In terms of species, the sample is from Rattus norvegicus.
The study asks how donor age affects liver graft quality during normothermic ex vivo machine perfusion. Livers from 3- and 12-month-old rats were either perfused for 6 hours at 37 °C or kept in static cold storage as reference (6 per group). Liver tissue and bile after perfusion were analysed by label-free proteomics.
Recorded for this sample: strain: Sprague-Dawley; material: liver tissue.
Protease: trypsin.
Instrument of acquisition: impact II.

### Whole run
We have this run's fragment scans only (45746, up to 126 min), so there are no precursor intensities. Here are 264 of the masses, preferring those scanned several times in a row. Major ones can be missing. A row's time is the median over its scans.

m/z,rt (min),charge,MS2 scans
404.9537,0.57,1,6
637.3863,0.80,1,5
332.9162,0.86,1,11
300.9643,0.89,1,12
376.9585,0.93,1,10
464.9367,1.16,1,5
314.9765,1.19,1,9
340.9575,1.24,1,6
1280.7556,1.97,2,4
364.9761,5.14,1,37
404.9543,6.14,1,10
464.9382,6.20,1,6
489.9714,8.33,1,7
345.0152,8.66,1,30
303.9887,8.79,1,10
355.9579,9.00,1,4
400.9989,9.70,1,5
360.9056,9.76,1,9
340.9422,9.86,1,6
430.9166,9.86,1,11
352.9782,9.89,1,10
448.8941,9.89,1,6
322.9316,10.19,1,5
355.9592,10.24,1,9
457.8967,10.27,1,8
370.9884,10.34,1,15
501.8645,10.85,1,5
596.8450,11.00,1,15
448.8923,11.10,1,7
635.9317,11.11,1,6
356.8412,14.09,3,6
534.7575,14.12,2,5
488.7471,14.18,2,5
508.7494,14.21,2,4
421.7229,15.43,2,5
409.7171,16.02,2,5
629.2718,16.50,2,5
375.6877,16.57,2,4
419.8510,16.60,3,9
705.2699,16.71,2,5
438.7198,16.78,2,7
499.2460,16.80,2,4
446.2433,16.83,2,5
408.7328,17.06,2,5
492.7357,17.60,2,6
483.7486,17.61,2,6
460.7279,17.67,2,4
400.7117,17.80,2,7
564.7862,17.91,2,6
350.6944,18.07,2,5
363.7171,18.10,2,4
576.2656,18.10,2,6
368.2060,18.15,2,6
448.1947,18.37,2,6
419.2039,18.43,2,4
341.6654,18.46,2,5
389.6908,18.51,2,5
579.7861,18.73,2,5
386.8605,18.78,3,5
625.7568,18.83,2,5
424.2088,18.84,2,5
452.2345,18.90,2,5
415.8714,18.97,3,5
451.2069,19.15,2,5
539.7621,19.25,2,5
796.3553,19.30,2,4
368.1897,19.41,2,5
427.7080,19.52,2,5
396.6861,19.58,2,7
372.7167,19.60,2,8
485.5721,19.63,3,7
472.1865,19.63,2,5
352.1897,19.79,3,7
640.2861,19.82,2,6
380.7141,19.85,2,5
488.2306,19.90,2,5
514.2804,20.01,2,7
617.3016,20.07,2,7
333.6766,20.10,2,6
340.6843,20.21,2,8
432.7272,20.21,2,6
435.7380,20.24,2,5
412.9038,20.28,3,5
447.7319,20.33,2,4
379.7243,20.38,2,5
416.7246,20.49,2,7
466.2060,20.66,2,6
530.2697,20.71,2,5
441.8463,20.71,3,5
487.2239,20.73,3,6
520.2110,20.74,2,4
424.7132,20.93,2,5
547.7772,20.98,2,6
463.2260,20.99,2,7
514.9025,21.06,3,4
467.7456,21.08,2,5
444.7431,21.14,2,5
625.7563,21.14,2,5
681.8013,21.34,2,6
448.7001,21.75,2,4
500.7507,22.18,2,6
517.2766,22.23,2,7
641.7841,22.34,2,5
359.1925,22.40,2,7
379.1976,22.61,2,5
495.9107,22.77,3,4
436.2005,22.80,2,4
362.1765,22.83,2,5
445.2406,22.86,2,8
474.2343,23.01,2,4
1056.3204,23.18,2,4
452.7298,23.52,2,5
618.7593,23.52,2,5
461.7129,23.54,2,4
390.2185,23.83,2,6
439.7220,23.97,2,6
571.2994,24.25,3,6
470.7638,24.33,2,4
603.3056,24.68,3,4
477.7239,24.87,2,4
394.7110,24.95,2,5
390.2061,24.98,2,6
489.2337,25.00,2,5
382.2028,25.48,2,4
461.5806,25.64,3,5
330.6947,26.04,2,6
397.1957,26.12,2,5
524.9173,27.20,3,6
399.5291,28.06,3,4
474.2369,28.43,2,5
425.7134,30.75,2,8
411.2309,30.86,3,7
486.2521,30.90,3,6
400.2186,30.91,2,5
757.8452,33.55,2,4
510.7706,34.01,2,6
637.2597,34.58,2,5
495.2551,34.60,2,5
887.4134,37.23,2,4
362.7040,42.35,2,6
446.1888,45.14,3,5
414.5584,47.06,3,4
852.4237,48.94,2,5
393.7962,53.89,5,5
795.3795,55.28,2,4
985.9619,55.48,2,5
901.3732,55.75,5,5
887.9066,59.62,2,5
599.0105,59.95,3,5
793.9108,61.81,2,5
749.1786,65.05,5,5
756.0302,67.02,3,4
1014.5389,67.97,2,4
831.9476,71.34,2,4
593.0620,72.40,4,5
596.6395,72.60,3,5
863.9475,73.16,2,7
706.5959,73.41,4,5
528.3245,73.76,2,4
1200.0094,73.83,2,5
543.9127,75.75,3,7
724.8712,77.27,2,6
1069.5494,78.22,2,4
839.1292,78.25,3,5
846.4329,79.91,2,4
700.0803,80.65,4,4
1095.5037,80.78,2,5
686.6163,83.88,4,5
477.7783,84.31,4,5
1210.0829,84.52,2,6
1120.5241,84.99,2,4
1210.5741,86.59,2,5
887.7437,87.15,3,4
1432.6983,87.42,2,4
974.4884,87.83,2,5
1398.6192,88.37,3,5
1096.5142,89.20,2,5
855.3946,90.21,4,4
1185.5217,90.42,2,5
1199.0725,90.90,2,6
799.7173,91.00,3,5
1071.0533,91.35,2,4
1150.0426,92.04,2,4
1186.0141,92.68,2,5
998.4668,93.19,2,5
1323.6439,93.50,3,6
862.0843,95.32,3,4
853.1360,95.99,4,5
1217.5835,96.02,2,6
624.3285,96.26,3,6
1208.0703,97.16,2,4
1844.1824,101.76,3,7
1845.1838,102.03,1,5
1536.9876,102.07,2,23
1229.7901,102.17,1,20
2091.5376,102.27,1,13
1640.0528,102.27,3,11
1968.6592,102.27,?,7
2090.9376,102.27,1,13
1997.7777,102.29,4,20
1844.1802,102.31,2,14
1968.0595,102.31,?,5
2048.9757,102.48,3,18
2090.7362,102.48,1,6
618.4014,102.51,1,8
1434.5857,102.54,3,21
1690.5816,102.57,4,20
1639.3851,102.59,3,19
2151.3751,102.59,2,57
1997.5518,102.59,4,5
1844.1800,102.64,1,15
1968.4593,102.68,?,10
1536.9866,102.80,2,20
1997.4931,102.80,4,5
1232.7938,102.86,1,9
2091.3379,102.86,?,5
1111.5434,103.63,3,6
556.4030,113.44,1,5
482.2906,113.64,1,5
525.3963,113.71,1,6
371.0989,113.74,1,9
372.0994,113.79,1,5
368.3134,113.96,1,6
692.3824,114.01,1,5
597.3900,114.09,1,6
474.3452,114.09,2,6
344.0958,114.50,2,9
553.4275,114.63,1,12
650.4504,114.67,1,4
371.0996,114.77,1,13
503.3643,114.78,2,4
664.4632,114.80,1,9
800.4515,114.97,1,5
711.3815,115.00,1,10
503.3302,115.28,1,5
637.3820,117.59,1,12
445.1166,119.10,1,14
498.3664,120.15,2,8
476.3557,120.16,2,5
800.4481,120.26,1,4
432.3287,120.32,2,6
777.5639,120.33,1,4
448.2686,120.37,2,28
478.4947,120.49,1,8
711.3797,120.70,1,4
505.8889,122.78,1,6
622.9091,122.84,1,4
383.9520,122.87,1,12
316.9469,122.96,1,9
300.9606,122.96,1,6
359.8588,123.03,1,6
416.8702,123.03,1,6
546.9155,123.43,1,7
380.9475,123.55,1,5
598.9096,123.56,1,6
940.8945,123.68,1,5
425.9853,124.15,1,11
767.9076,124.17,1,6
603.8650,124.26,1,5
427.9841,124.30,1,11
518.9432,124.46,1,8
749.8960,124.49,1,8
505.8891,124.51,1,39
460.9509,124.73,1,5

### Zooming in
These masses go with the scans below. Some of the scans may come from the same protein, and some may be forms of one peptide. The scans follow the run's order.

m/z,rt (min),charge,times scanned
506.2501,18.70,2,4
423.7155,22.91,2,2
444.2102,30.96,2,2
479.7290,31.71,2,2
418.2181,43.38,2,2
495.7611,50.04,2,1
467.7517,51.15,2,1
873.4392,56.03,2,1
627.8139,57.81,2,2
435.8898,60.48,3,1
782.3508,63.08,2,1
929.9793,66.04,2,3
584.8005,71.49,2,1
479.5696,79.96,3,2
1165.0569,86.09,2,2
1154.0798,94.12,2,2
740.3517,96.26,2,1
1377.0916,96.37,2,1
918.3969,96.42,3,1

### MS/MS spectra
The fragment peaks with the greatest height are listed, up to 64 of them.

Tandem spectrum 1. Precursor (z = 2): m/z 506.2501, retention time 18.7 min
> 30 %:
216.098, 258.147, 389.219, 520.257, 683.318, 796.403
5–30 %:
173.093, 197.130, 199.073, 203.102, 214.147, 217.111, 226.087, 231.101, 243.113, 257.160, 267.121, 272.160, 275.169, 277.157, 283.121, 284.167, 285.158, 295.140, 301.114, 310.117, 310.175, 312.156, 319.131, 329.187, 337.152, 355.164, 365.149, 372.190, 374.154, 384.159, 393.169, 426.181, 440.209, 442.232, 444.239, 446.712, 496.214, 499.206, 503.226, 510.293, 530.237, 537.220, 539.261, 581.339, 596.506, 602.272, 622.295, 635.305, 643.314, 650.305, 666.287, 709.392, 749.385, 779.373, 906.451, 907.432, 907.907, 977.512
Potential peptides:
* SQLYMNQK	0.99
Protein: Glycogen phosphorylase, liver form (Pygl, P09811)
Labelled peaks: 199.073 is b2-NH3, 216.098 is b2, 257.160 is y2-H2O, 258.147 is y2-NH3, 275.169 is y2, 277.157 is LY internal, 312.156 is b3-NH3, 329.187 is b3, 372.190 is y3-NH3, 389.219 is y3, 503.226 is y4-NH3, 520.257 is y4, 666.287 is y5-NH3, 683.318 is y5, 779.373 is y6-NH3, 796.403 is y6, 907.432 is y7-NH3

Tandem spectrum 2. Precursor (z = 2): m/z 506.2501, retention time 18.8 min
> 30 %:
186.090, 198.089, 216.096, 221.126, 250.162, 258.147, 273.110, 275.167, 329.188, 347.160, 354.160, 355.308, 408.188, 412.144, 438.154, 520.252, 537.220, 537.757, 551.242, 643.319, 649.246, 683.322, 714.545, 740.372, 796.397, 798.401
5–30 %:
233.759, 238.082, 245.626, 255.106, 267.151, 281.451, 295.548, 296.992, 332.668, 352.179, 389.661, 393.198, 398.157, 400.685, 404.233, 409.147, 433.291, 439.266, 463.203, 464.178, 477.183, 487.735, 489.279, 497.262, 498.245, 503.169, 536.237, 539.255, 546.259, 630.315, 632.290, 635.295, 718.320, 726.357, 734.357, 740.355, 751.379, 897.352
Same precursor as scan 1 and at about the same time. The peaks in common include scan 1's b2, b3, y2, y4, y5 and y6.
Potential peptides:
* SQLYMNQK	0.95
Protein: Glycogen phosphorylase, liver form (Pygl, P09811)
Labelled peaks: 198.089 is b2-H2O, 216.096 is b2, 258.147 is y2-NH3, 275.167 is y2, 329.188 is b3, 520.252 is y4, 683.322 is y5, 796.397 is y6

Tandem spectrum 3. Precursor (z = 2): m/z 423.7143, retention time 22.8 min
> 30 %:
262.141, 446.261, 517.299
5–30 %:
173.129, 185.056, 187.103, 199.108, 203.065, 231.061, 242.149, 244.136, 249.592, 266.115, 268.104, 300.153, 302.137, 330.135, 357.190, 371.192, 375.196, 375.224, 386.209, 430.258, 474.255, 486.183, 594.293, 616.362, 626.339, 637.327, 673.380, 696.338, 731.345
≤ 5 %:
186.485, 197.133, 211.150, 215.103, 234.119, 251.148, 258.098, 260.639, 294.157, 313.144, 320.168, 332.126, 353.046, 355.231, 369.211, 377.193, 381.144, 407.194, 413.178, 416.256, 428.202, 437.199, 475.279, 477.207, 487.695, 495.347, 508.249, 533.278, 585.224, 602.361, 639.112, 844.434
Potential peptides:
* DDVAALDK	0.99
Protein: Glycogen phosphorylase, liver form (Pygl, P09811)
Labelled peaks: 203.065 is a2, 215.103 is DV internal, 231.061 is b2, 242.149 is VAA internal, 262.141 is y2, 300.153 is ALD internal, 302.137 is a3, 355.231 is VAAL internal, 371.192 is AALD internal, 375.224 is y3, 446.261 is y4, 517.299 is y5, 616.362 is y6

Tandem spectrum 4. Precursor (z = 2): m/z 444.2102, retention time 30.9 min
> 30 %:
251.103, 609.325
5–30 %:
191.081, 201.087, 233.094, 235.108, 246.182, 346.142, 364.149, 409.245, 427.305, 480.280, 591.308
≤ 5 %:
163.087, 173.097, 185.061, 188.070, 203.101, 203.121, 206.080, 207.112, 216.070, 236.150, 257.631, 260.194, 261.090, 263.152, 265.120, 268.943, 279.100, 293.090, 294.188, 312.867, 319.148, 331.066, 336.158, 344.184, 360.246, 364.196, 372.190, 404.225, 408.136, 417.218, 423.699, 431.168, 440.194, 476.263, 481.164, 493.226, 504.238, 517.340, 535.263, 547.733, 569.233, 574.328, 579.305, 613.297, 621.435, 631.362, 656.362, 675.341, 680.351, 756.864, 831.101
Potential peptides:
* DYEAYVK	0.85
Protein: Glycogen phosphorylase, liver form (Pygl, P09811)
Labelled peaks: 201.087 is EA internal, 207.112 is AY-CO internal, 235.108 is AY internal, 246.182 is y2, 251.103 is a2, 261.090 is b2-H2O, 279.100 is b2, 346.142 is YEA-H2O internal, 364.149 is YEA internal, 408.136 is b3, 409.245 is y3, 480.280 is y4, 591.308 is y5-H2O, 609.325 is y5

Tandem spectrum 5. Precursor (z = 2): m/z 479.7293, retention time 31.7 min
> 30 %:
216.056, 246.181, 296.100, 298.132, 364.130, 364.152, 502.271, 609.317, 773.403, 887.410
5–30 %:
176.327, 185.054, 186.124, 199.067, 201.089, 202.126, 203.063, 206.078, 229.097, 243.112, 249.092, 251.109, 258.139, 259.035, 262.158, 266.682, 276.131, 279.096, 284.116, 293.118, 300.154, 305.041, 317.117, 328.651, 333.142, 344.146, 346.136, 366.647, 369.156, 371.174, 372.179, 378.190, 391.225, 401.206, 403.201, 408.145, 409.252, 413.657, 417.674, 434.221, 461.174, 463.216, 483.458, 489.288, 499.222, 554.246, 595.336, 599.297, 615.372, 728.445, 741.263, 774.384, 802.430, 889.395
Relative to scan 4, this peptide measures about 71.04 Da heavier. The peaks in common include scan 4's y2, y3 and y5.
Potential peptides:
* ADYEAYVK	0.95
Protein: Glycogen phosphorylase, liver form (Pygl, P09811)
Labelled peaks: 246.181 is y2, 378.190 is y6-NH3(2+), 409.252 is y3, 461.174 is b4-H2O, 609.317 is y5, 887.410 is y7

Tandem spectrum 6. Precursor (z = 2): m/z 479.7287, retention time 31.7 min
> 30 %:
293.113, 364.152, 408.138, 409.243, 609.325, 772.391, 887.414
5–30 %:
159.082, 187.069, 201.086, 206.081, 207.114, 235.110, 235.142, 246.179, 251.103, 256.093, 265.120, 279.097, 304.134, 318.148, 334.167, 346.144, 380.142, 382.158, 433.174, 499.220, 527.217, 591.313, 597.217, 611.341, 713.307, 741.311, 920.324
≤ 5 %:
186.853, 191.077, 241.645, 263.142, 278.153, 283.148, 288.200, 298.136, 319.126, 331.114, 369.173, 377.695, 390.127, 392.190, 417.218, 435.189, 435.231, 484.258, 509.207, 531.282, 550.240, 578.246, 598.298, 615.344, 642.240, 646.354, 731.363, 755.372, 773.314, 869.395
The same precursor as scan 5 and at about the same time. Shared peaks include that scan's y2, y3, y5 and y7.
Potential peptides:
* ADYEAYVK	0.98
Protein: Glycogen phosphorylase, liver form (Pygl, P09811)
Labelled peaks: 187.069 is b2, 246.179 is y2, 364.152 is YEA internal, 377.695 is y6-H2O(2+), 390.127 is DYE-H2O internal, 408.138 is DYE internal, 409.243 is y3, 591.313 is y5-H2O, 609.325 is y5, 755.372 is y6-NH3, 772.391 is y6, 869.395 is y7-H2O, 887.414 is y7

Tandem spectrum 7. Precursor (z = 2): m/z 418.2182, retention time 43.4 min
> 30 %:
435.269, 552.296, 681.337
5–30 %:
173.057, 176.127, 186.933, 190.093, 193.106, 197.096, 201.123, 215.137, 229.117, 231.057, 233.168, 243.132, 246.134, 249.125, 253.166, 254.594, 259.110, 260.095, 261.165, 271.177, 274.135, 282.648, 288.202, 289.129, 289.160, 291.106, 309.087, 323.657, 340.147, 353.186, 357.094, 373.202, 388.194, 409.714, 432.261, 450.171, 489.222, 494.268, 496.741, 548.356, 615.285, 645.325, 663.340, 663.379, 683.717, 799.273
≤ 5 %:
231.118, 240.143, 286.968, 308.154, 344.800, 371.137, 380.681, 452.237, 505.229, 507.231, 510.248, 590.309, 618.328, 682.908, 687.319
Potential peptides:
* GDDIFLR	0.95
Protein: Glycogen phosphorylase, liver form (Pygl, P09811)
Labelled peaks: 173.057 is b2, 271.177 is y2-NH3, 288.202 is y2, 435.269 is y3, 548.356 is y4, 663.379 is y5

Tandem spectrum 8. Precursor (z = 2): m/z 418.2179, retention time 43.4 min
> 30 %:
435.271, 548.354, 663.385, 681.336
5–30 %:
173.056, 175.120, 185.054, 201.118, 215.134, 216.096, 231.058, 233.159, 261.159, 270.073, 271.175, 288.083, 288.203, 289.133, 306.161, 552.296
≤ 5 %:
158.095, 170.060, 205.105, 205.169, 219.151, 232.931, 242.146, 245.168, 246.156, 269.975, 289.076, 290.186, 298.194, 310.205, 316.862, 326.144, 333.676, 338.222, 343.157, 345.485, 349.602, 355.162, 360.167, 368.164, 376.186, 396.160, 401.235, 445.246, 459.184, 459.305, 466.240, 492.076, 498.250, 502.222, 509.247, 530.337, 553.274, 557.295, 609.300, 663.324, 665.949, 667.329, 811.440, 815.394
Same precursor as scan 7 and at about the same time. The peaks in common include that scan's b2, y2, y3, y4 and y5.
Potential peptides:
* GDDIFLR	0.98
Protein: Glycogen phosphorylase, liver form (Pygl, P09811)
Labelled peaks: 158.095 is y1-NH3, 173.056 is b2, 175.120 is y1, 261.159 is IF internal, 270.073 is b3-H2O, 271.175 is y2-NH3, 288.083 is b3, 288.203 is y2, 376.186 is DIF internal, 435.271 is y3, 548.354 is y4, 663.385 is y5

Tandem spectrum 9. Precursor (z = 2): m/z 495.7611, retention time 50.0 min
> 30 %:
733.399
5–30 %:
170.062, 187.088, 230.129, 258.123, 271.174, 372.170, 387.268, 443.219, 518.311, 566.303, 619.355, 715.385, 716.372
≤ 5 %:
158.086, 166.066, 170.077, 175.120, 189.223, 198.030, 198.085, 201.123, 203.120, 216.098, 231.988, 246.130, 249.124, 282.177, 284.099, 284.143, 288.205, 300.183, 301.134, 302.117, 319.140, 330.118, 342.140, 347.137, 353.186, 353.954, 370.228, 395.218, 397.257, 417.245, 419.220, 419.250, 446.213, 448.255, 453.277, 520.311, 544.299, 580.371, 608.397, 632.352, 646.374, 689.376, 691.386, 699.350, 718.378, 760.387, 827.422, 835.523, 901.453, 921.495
Potential peptides:
* AWNTMVLR	0.99
Protein: Glycogen phosphorylase, liver form (Pygl, P09811)
Labelled peaks: 175.120 is y1, 198.085 is NT-H2O internal, 216.098 is NT internal, 230.129 is a2, 258.123 is b2, 271.174 is y2-NH3, 288.205 is y2, 347.137 is NTM internal, 372.170 is b3, 387.268 is y3, 518.311 is y4, 619.355 is y5, 715.385 is y6-H2O, 716.372 is y6-NH3, 733.399 is y6

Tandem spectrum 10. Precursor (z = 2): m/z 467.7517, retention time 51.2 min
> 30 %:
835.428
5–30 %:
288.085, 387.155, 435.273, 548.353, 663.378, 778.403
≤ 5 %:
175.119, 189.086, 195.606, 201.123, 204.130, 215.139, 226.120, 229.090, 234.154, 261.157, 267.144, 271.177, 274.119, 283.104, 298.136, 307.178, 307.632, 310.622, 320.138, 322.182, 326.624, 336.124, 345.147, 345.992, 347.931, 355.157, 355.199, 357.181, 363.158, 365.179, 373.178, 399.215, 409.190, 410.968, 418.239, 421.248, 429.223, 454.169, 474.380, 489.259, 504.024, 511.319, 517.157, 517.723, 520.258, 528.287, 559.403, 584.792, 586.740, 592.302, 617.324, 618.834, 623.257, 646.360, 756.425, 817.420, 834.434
Compared with scan 7, this peptide measures about 99.07 Da heavier. Shared peaks include scan 7's y3, y4 and y5.
Potential peptides:
* VGDDIFLR	0.99
Protein: Glycogen phosphorylase, liver form (Pygl, P09811)
Labelled peaks: 175.119 is y1, 261.157 is IF internal, 271.177 is y2-NH3, 387.155 is b4, 418.239 is y3-NH3, 435.273 is y3, 548.353 is y4, 646.360 is y5-NH3, 663.378 is y5, 778.403 is y6, 817.420 is y7-H2O, 835.428 is y7

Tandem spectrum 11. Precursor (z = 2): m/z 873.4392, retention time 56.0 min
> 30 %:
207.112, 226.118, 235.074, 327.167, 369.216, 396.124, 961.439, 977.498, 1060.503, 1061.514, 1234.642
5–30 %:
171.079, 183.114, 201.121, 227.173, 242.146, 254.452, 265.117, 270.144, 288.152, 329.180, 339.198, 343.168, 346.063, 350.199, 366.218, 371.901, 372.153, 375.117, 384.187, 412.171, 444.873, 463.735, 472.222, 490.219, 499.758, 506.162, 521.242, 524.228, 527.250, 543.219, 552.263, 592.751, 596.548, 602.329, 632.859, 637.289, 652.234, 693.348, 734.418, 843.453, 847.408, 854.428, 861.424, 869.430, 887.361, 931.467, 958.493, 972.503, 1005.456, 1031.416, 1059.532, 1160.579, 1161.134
Potential peptides:
* VTSVAEVVNNDPMVGSK	0.60
Protein: Glycogen phosphorylase, liver form (Pygl, P09811), if the peptide is right
Labelled peaks: 183.114 is b2-H2O, 201.121 is b2, 270.144 is b3-H2O, 288.152 is b3, 369.216 is b4-H2O, 472.222 is y9-H2O(2+), 847.408 is y8, 961.439 is y9, 1060.503 is y10, 1061.514 is y10 iso1

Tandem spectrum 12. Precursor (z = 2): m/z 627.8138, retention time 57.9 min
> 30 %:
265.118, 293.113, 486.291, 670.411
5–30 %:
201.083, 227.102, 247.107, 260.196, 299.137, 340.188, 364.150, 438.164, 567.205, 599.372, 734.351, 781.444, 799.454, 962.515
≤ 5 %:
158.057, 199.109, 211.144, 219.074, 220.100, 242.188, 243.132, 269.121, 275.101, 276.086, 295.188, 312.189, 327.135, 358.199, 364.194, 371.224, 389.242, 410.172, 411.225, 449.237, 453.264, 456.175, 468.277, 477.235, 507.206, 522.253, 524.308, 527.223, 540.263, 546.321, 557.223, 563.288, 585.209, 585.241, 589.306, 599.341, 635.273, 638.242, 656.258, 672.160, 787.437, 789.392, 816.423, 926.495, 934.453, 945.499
Potential peptides:
* EYYEALPELK	0.99
Protein: Glycogen phosphorylase, liver form (Pygl, P09811)
Labelled peaks: 199.109 is PE-CO internal, 211.144 is LP internal, 227.102 is PE internal, 243.132 is EL internal, 260.196 is y2, 265.118 is a2, 275.101 is b2-H2O, 293.113 is b2, 299.137 is YY-CO internal, 327.135 is YY internal, 340.188 is LPE internal, 364.150 is YEA internal, 371.224 is y3-H2O, 389.242 is y3, 411.225 is EALP internal, 438.164 is b3-H2O, 456.175 is b3, 468.277 is y4-H2O, 477.235 is YEAL internal, 486.291 is y4, 557.223 is a4, 563.288 is y9(2+), 567.205 is b4-H2O, 585.209 is b4, 599.372 is y5, 638.242 is b5-H2O, 656.258 is b5, 670.411 is y6, 781.444 is y7-H2O, 799.454 is y7, 945.499 is y8-NH3, 962.515 is y8

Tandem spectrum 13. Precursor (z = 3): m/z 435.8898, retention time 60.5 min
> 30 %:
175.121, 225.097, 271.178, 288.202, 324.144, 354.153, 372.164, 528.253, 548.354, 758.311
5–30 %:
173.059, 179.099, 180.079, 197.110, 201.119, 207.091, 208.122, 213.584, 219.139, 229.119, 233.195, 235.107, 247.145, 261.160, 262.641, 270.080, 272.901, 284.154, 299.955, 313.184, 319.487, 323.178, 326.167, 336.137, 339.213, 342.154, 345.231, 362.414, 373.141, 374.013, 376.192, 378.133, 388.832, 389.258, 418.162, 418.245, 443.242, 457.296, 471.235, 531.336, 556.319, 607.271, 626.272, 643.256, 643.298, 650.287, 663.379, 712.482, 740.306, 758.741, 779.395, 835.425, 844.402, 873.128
Relative to scan 10, this peptide measures about 371.16 Da heavier. Recurring here: scan 10's y1, y4, y5 and y7. Shifted by that mass: that scan's b4 to 758.311 (b7 here).
Potential peptides:
* HSFVGDDIFLR	0.99
Protein: Glycogen phosphorylase, liver form (Pygl, P09811)
Labelled peaks: 175.121 is y1, 207.091 is b2-H2O, 225.097 is b2, 229.119 is DI internal, 235.107 is SF internal, 247.145 is FV internal, 261.160 is IF internal, 271.178 is y2-NH3, 288.202 is y2, 354.153 is b3-H2O, 372.164 is b3, 418.245 is y3-NH3, 471.235 is b4, 528.253 is b5, 531.336 is y4-NH3, 548.354 is y4, 663.379 is y5, 740.306 is b7-H2O, 758.311 is b7, 835.425 is y7

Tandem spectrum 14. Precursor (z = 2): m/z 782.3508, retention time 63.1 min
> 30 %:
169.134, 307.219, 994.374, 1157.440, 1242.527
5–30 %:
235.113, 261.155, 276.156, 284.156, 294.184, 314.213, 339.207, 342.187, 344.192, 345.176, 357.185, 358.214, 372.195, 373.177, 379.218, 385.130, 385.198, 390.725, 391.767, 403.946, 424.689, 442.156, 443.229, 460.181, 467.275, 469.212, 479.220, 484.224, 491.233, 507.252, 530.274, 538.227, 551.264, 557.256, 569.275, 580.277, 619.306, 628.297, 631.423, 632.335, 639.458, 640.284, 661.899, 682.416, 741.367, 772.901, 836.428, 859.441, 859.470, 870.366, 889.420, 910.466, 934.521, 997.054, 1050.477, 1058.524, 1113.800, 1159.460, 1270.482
Potential peptides: no confident match

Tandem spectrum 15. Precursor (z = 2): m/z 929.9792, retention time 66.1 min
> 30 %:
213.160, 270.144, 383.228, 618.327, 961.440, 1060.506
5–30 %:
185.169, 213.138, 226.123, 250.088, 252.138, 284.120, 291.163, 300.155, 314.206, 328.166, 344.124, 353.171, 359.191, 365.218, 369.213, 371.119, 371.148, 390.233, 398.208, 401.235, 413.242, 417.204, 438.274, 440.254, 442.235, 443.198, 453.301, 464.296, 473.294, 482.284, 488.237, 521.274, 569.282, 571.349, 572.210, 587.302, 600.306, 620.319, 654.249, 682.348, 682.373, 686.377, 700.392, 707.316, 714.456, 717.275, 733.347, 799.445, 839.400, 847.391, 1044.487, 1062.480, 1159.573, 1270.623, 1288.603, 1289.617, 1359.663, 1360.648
Potential peptides:
* LVTSVAEVVNNDPMVGSK	0.99
Protein: Glycogen phosphorylase, liver form (Pygl, P09811)
Labelled peaks: 213.160 is b2, 291.163 is y3, 300.155 is VAE internal, 314.206 is b3, 328.166 is PMV internal, 344.124 is DPM internal, 359.191 is TSVA internal, 383.228 is b4-H2O, 390.233 is y4, 401.235 is b4, 443.198 is DPMV internal, 521.274 is y5, 571.349 is b6, 600.306 is y6-H2O, 618.327 is y6, 682.373 is b7-H2O, 700.392 is b7, 733.347 is y7, 799.445 is b8, 847.391 is y8, 961.440 is y9, 1060.506 is y10, 1159.573 is y11, 1270.623 is y12-H2O, 1288.603 is y12, 1289.617 is y12 iso1, 1359.663 is y13

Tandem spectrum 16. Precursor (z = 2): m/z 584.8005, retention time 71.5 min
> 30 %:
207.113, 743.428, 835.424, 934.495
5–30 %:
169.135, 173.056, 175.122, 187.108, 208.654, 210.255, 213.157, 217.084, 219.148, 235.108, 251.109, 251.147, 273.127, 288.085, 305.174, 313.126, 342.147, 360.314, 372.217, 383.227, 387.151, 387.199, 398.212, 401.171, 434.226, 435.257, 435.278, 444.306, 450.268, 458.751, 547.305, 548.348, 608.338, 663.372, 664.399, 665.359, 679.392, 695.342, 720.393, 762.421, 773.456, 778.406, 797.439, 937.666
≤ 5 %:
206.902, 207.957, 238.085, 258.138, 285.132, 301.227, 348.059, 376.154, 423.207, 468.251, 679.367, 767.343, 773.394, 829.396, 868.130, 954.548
Against scan 13, this peptide measures about 137.06 Da lighter. Shared peaks include scan 13's y1, y4, y5 and y7. Moved by the same mass: that scan's b3 to 235.108 (b2 here).
Potential peptides:
* SFVGDDIFLR	0.99
Protein: Glycogen phosphorylase, liver form (Pygl, P09811)
Labelled peaks: 173.056 is GD internal, 175.122 is y1, 207.113 is a2, 235.108 is b2, 387.151 is VGDD internal, 435.278 is y3, 458.751 is y8-H2O(2+), 548.348 is y4, 663.372 is y5, 778.406 is y6, 835.424 is y7, 934.495 is y8

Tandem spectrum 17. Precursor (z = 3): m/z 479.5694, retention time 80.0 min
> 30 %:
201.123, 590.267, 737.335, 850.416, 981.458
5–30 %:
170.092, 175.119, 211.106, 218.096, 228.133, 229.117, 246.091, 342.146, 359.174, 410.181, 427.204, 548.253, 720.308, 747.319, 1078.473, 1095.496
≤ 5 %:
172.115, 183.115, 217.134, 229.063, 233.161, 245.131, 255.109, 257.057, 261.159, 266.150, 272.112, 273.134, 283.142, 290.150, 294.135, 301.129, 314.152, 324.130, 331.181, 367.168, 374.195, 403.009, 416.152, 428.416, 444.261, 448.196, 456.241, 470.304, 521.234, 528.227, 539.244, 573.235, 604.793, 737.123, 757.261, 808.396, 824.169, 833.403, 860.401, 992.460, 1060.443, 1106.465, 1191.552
Potential peptides:
* DIINMLFYHDR	0.99
Protein: Glycogen phosphorylase, liver form (Pygl, P09811)
Labelled peaks: 175.119 is y1, 201.123 is a2, 211.106 is b2-H2O, 217.134 is ML-CO internal, 218.096 is NM-CO internal, 228.133 is IN internal, 229.117 is b2, 245.131 is ML internal, 246.091 is NM internal, 261.159 is LF internal, 273.134 is YH-CO internal, 290.150 is y2, 301.129 is YH internal, 359.174 is INM internal, 410.181 is y3-NH3, 416.152 is YHD internal, 427.204 is y3, 448.196 is FYH internal, 456.241 is b4, 539.244 is y8-H2O(2+), 548.253 is y8(2+), 573.235 is y4-NH3, 590.267 is y4, 604.793 is y9(2+), 720.308 is y5-NH3, 737.335 is y5, 850.416 is y6, 981.458 is y7, 1078.473 is y8-NH3, 1095.496 is y8, 1191.552 is y9-NH3

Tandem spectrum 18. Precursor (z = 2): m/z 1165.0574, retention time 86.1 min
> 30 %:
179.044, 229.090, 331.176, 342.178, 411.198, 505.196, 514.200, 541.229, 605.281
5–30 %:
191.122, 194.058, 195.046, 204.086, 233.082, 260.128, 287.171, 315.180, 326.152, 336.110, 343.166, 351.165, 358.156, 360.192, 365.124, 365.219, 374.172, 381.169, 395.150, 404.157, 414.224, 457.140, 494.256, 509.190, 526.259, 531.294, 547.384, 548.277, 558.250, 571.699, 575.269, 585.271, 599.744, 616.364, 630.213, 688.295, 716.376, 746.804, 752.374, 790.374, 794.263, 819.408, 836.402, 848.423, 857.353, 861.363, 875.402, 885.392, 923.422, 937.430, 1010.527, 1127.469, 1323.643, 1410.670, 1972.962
Potential peptides:
* NNLSFIETSALDSTNVEEAFK	0.90
Protein: Ras-related protein Rab-11B (Rab11b, O35509)
Labelled peaks: 229.090 is b2, 342.178 is b3, 365.219 is y3, 411.198 is b4-H2O, 494.256 is y4, 605.281 is y5-H2O, 836.402 is y7, 1323.643 is y12, 1410.670 is y13

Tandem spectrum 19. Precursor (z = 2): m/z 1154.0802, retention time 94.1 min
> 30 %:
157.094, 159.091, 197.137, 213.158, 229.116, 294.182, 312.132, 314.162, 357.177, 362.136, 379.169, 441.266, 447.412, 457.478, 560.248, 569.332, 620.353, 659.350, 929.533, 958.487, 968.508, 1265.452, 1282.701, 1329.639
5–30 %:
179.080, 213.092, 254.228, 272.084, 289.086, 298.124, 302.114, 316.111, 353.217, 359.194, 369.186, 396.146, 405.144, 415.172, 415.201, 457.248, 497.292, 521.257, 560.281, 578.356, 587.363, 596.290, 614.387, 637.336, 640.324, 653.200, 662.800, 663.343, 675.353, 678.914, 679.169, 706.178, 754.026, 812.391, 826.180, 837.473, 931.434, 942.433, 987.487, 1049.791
Potential peptides:
* LVIDQIDNGFFSPNQPDLFK	0.90
Protein: Glycogen phosphorylase, liver form (Pygl, P09811)
Labelled peaks: 213.158 is b2, 294.182 is y2, 441.266 is b4, 569.332 is b5, 958.487 is y8, 968.508 is b9

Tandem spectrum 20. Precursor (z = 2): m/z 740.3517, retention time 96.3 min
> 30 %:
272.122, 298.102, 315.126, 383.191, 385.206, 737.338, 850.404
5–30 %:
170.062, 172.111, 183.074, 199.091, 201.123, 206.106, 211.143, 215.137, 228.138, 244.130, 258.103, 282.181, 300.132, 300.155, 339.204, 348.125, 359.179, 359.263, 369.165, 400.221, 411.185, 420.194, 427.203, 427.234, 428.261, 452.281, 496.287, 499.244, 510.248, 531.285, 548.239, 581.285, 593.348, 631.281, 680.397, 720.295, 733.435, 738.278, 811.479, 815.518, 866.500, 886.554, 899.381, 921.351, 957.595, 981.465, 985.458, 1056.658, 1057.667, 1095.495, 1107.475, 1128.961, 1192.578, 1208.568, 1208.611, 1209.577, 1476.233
Relative to scan 17, this peptide measures about 43.00 Da heavier. The peaks in common include that scan's y3, y5, y6, y7 and y8. Moved by the same mass: scan 17's b2 to 272.122, b4 to 499.244.
Potential peptides:
* (+43.01)-DIINMLFYHDR	0.85
Protein: Glycogen phosphorylase, liver form (Pygl, P09811)
Labelled peaks: 244.130 is a2, 272.122 is b2, 369.165 is y5(2+), 385.206 is b3, 427.203 is y3, 499.244 is b4, 720.295 is y5-NH3, 737.338 is y5, 850.404 is y6, 981.465 is y7, 1095.495 is y8, 1208.568 is y9, 1209.577 is y9 iso1

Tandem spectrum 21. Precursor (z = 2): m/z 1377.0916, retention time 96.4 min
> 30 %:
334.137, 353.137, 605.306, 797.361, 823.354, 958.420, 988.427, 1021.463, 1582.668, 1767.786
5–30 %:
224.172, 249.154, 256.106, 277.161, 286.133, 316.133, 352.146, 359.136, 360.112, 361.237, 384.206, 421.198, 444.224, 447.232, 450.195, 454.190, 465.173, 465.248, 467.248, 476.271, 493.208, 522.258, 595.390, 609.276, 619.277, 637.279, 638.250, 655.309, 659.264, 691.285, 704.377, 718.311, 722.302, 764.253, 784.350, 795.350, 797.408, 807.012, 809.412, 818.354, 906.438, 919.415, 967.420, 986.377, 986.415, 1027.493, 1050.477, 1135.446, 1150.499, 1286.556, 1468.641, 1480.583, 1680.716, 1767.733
Potential peptides:
* STYLGDWYSVNWMEDSDVEDLTK	0.99
Protein: Legumain (Lgmn, Q9R0J8)
Labelled peaks: 334.137 is b3-H2O, 352.146 is b3, 361.237 is y3, 465.173 is DWY internal, 476.271 is y4, 522.258 is b5, 605.306 is y5, 619.277 is b6-H2O, 637.279 is b6, 704.377 is y6, 823.354 is b7, 906.438 is y8, 958.420 is a8, 986.415 is b8, 1021.463 is y9, 1150.499 is y10, 1286.556 is b11, 1680.716 is y14, 1767.786 is y15

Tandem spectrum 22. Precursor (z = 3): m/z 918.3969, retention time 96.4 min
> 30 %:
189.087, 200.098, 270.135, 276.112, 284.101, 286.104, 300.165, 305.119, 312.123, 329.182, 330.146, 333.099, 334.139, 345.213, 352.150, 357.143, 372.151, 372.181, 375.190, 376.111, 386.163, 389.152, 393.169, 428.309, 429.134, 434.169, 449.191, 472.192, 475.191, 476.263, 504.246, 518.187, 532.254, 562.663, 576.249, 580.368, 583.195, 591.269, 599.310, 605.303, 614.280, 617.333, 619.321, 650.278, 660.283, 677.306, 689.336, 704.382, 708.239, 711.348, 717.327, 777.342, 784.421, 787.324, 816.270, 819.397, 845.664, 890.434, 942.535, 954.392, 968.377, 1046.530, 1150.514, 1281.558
Same neutral mass as scan 21, in a different charge state and at about the same time. Shared peaks include that scan's b3, y4, y5, y6 and y10.
Potential peptides:
* STYLGDWYSVNWMEDSDVEDLTK	0.90
Protein: Legumain (Lgmn, Q9R0J8)
Labelled peaks: 189.087 is b2, 334.139 is b3-H2O, 352.150 is b3, 476.263 is y4, 504.246 is b5-H2O, 605.303 is y5, 704.382 is y6, 819.397 is y7, 1150.514 is y10, 1281.558 is y11

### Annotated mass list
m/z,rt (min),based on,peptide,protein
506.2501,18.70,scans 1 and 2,SQLYMNQK,Pygl
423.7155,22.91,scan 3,DDVAALDK,Pygl
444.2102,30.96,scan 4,DYEAYVK,Pygl
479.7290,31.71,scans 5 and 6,ADYEAYVK,Pygl
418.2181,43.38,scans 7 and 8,GDDIFLR,Pygl
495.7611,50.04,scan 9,AWNTMVLR,Pygl
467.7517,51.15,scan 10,VGDDIFLR,Pygl
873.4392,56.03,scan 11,VTSVAEVVNNDPMVGSK (uncertain),"Pygl, if the peptide is right"
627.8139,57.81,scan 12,EYYEALPELK,Pygl
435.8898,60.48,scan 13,HSFVGDDIFLR,Pygl
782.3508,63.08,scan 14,unlabelled,-
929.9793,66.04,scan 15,LVTSVAEVVNNDPMVGSK,Pygl
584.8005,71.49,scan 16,SFVGDDIFLR,Pygl
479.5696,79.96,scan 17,DIINMLFYHDR,Pygl
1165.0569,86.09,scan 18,NNLSFIETSALDSTNVEEAFK,Rab11b
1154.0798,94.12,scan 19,LVIDQIDNGFFSPNQPDLFK,Pygl
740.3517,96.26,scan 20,(+43.01)-DIINMLFYHDR,Pygl
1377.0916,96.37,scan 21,STYLGDWYSVNWMEDSDVEDLTK,Lgmn
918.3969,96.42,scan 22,STYLGDWYSVNWMEDSDVEDLTK,Lgmn

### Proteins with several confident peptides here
- Scans 1, 2, 3, 4, 5, 6, 7, 8, 9, 10, 12, 13, 15, 16, 17, 19 and 20: 13 peptides of Glycogen phosphorylase, liver form (Pygl, P09811). These scans cover residues 523-533, 623-640, 717-724, 731-771, 776-783 and 789-804 of its 850 residues. Scan 11 may belong here too.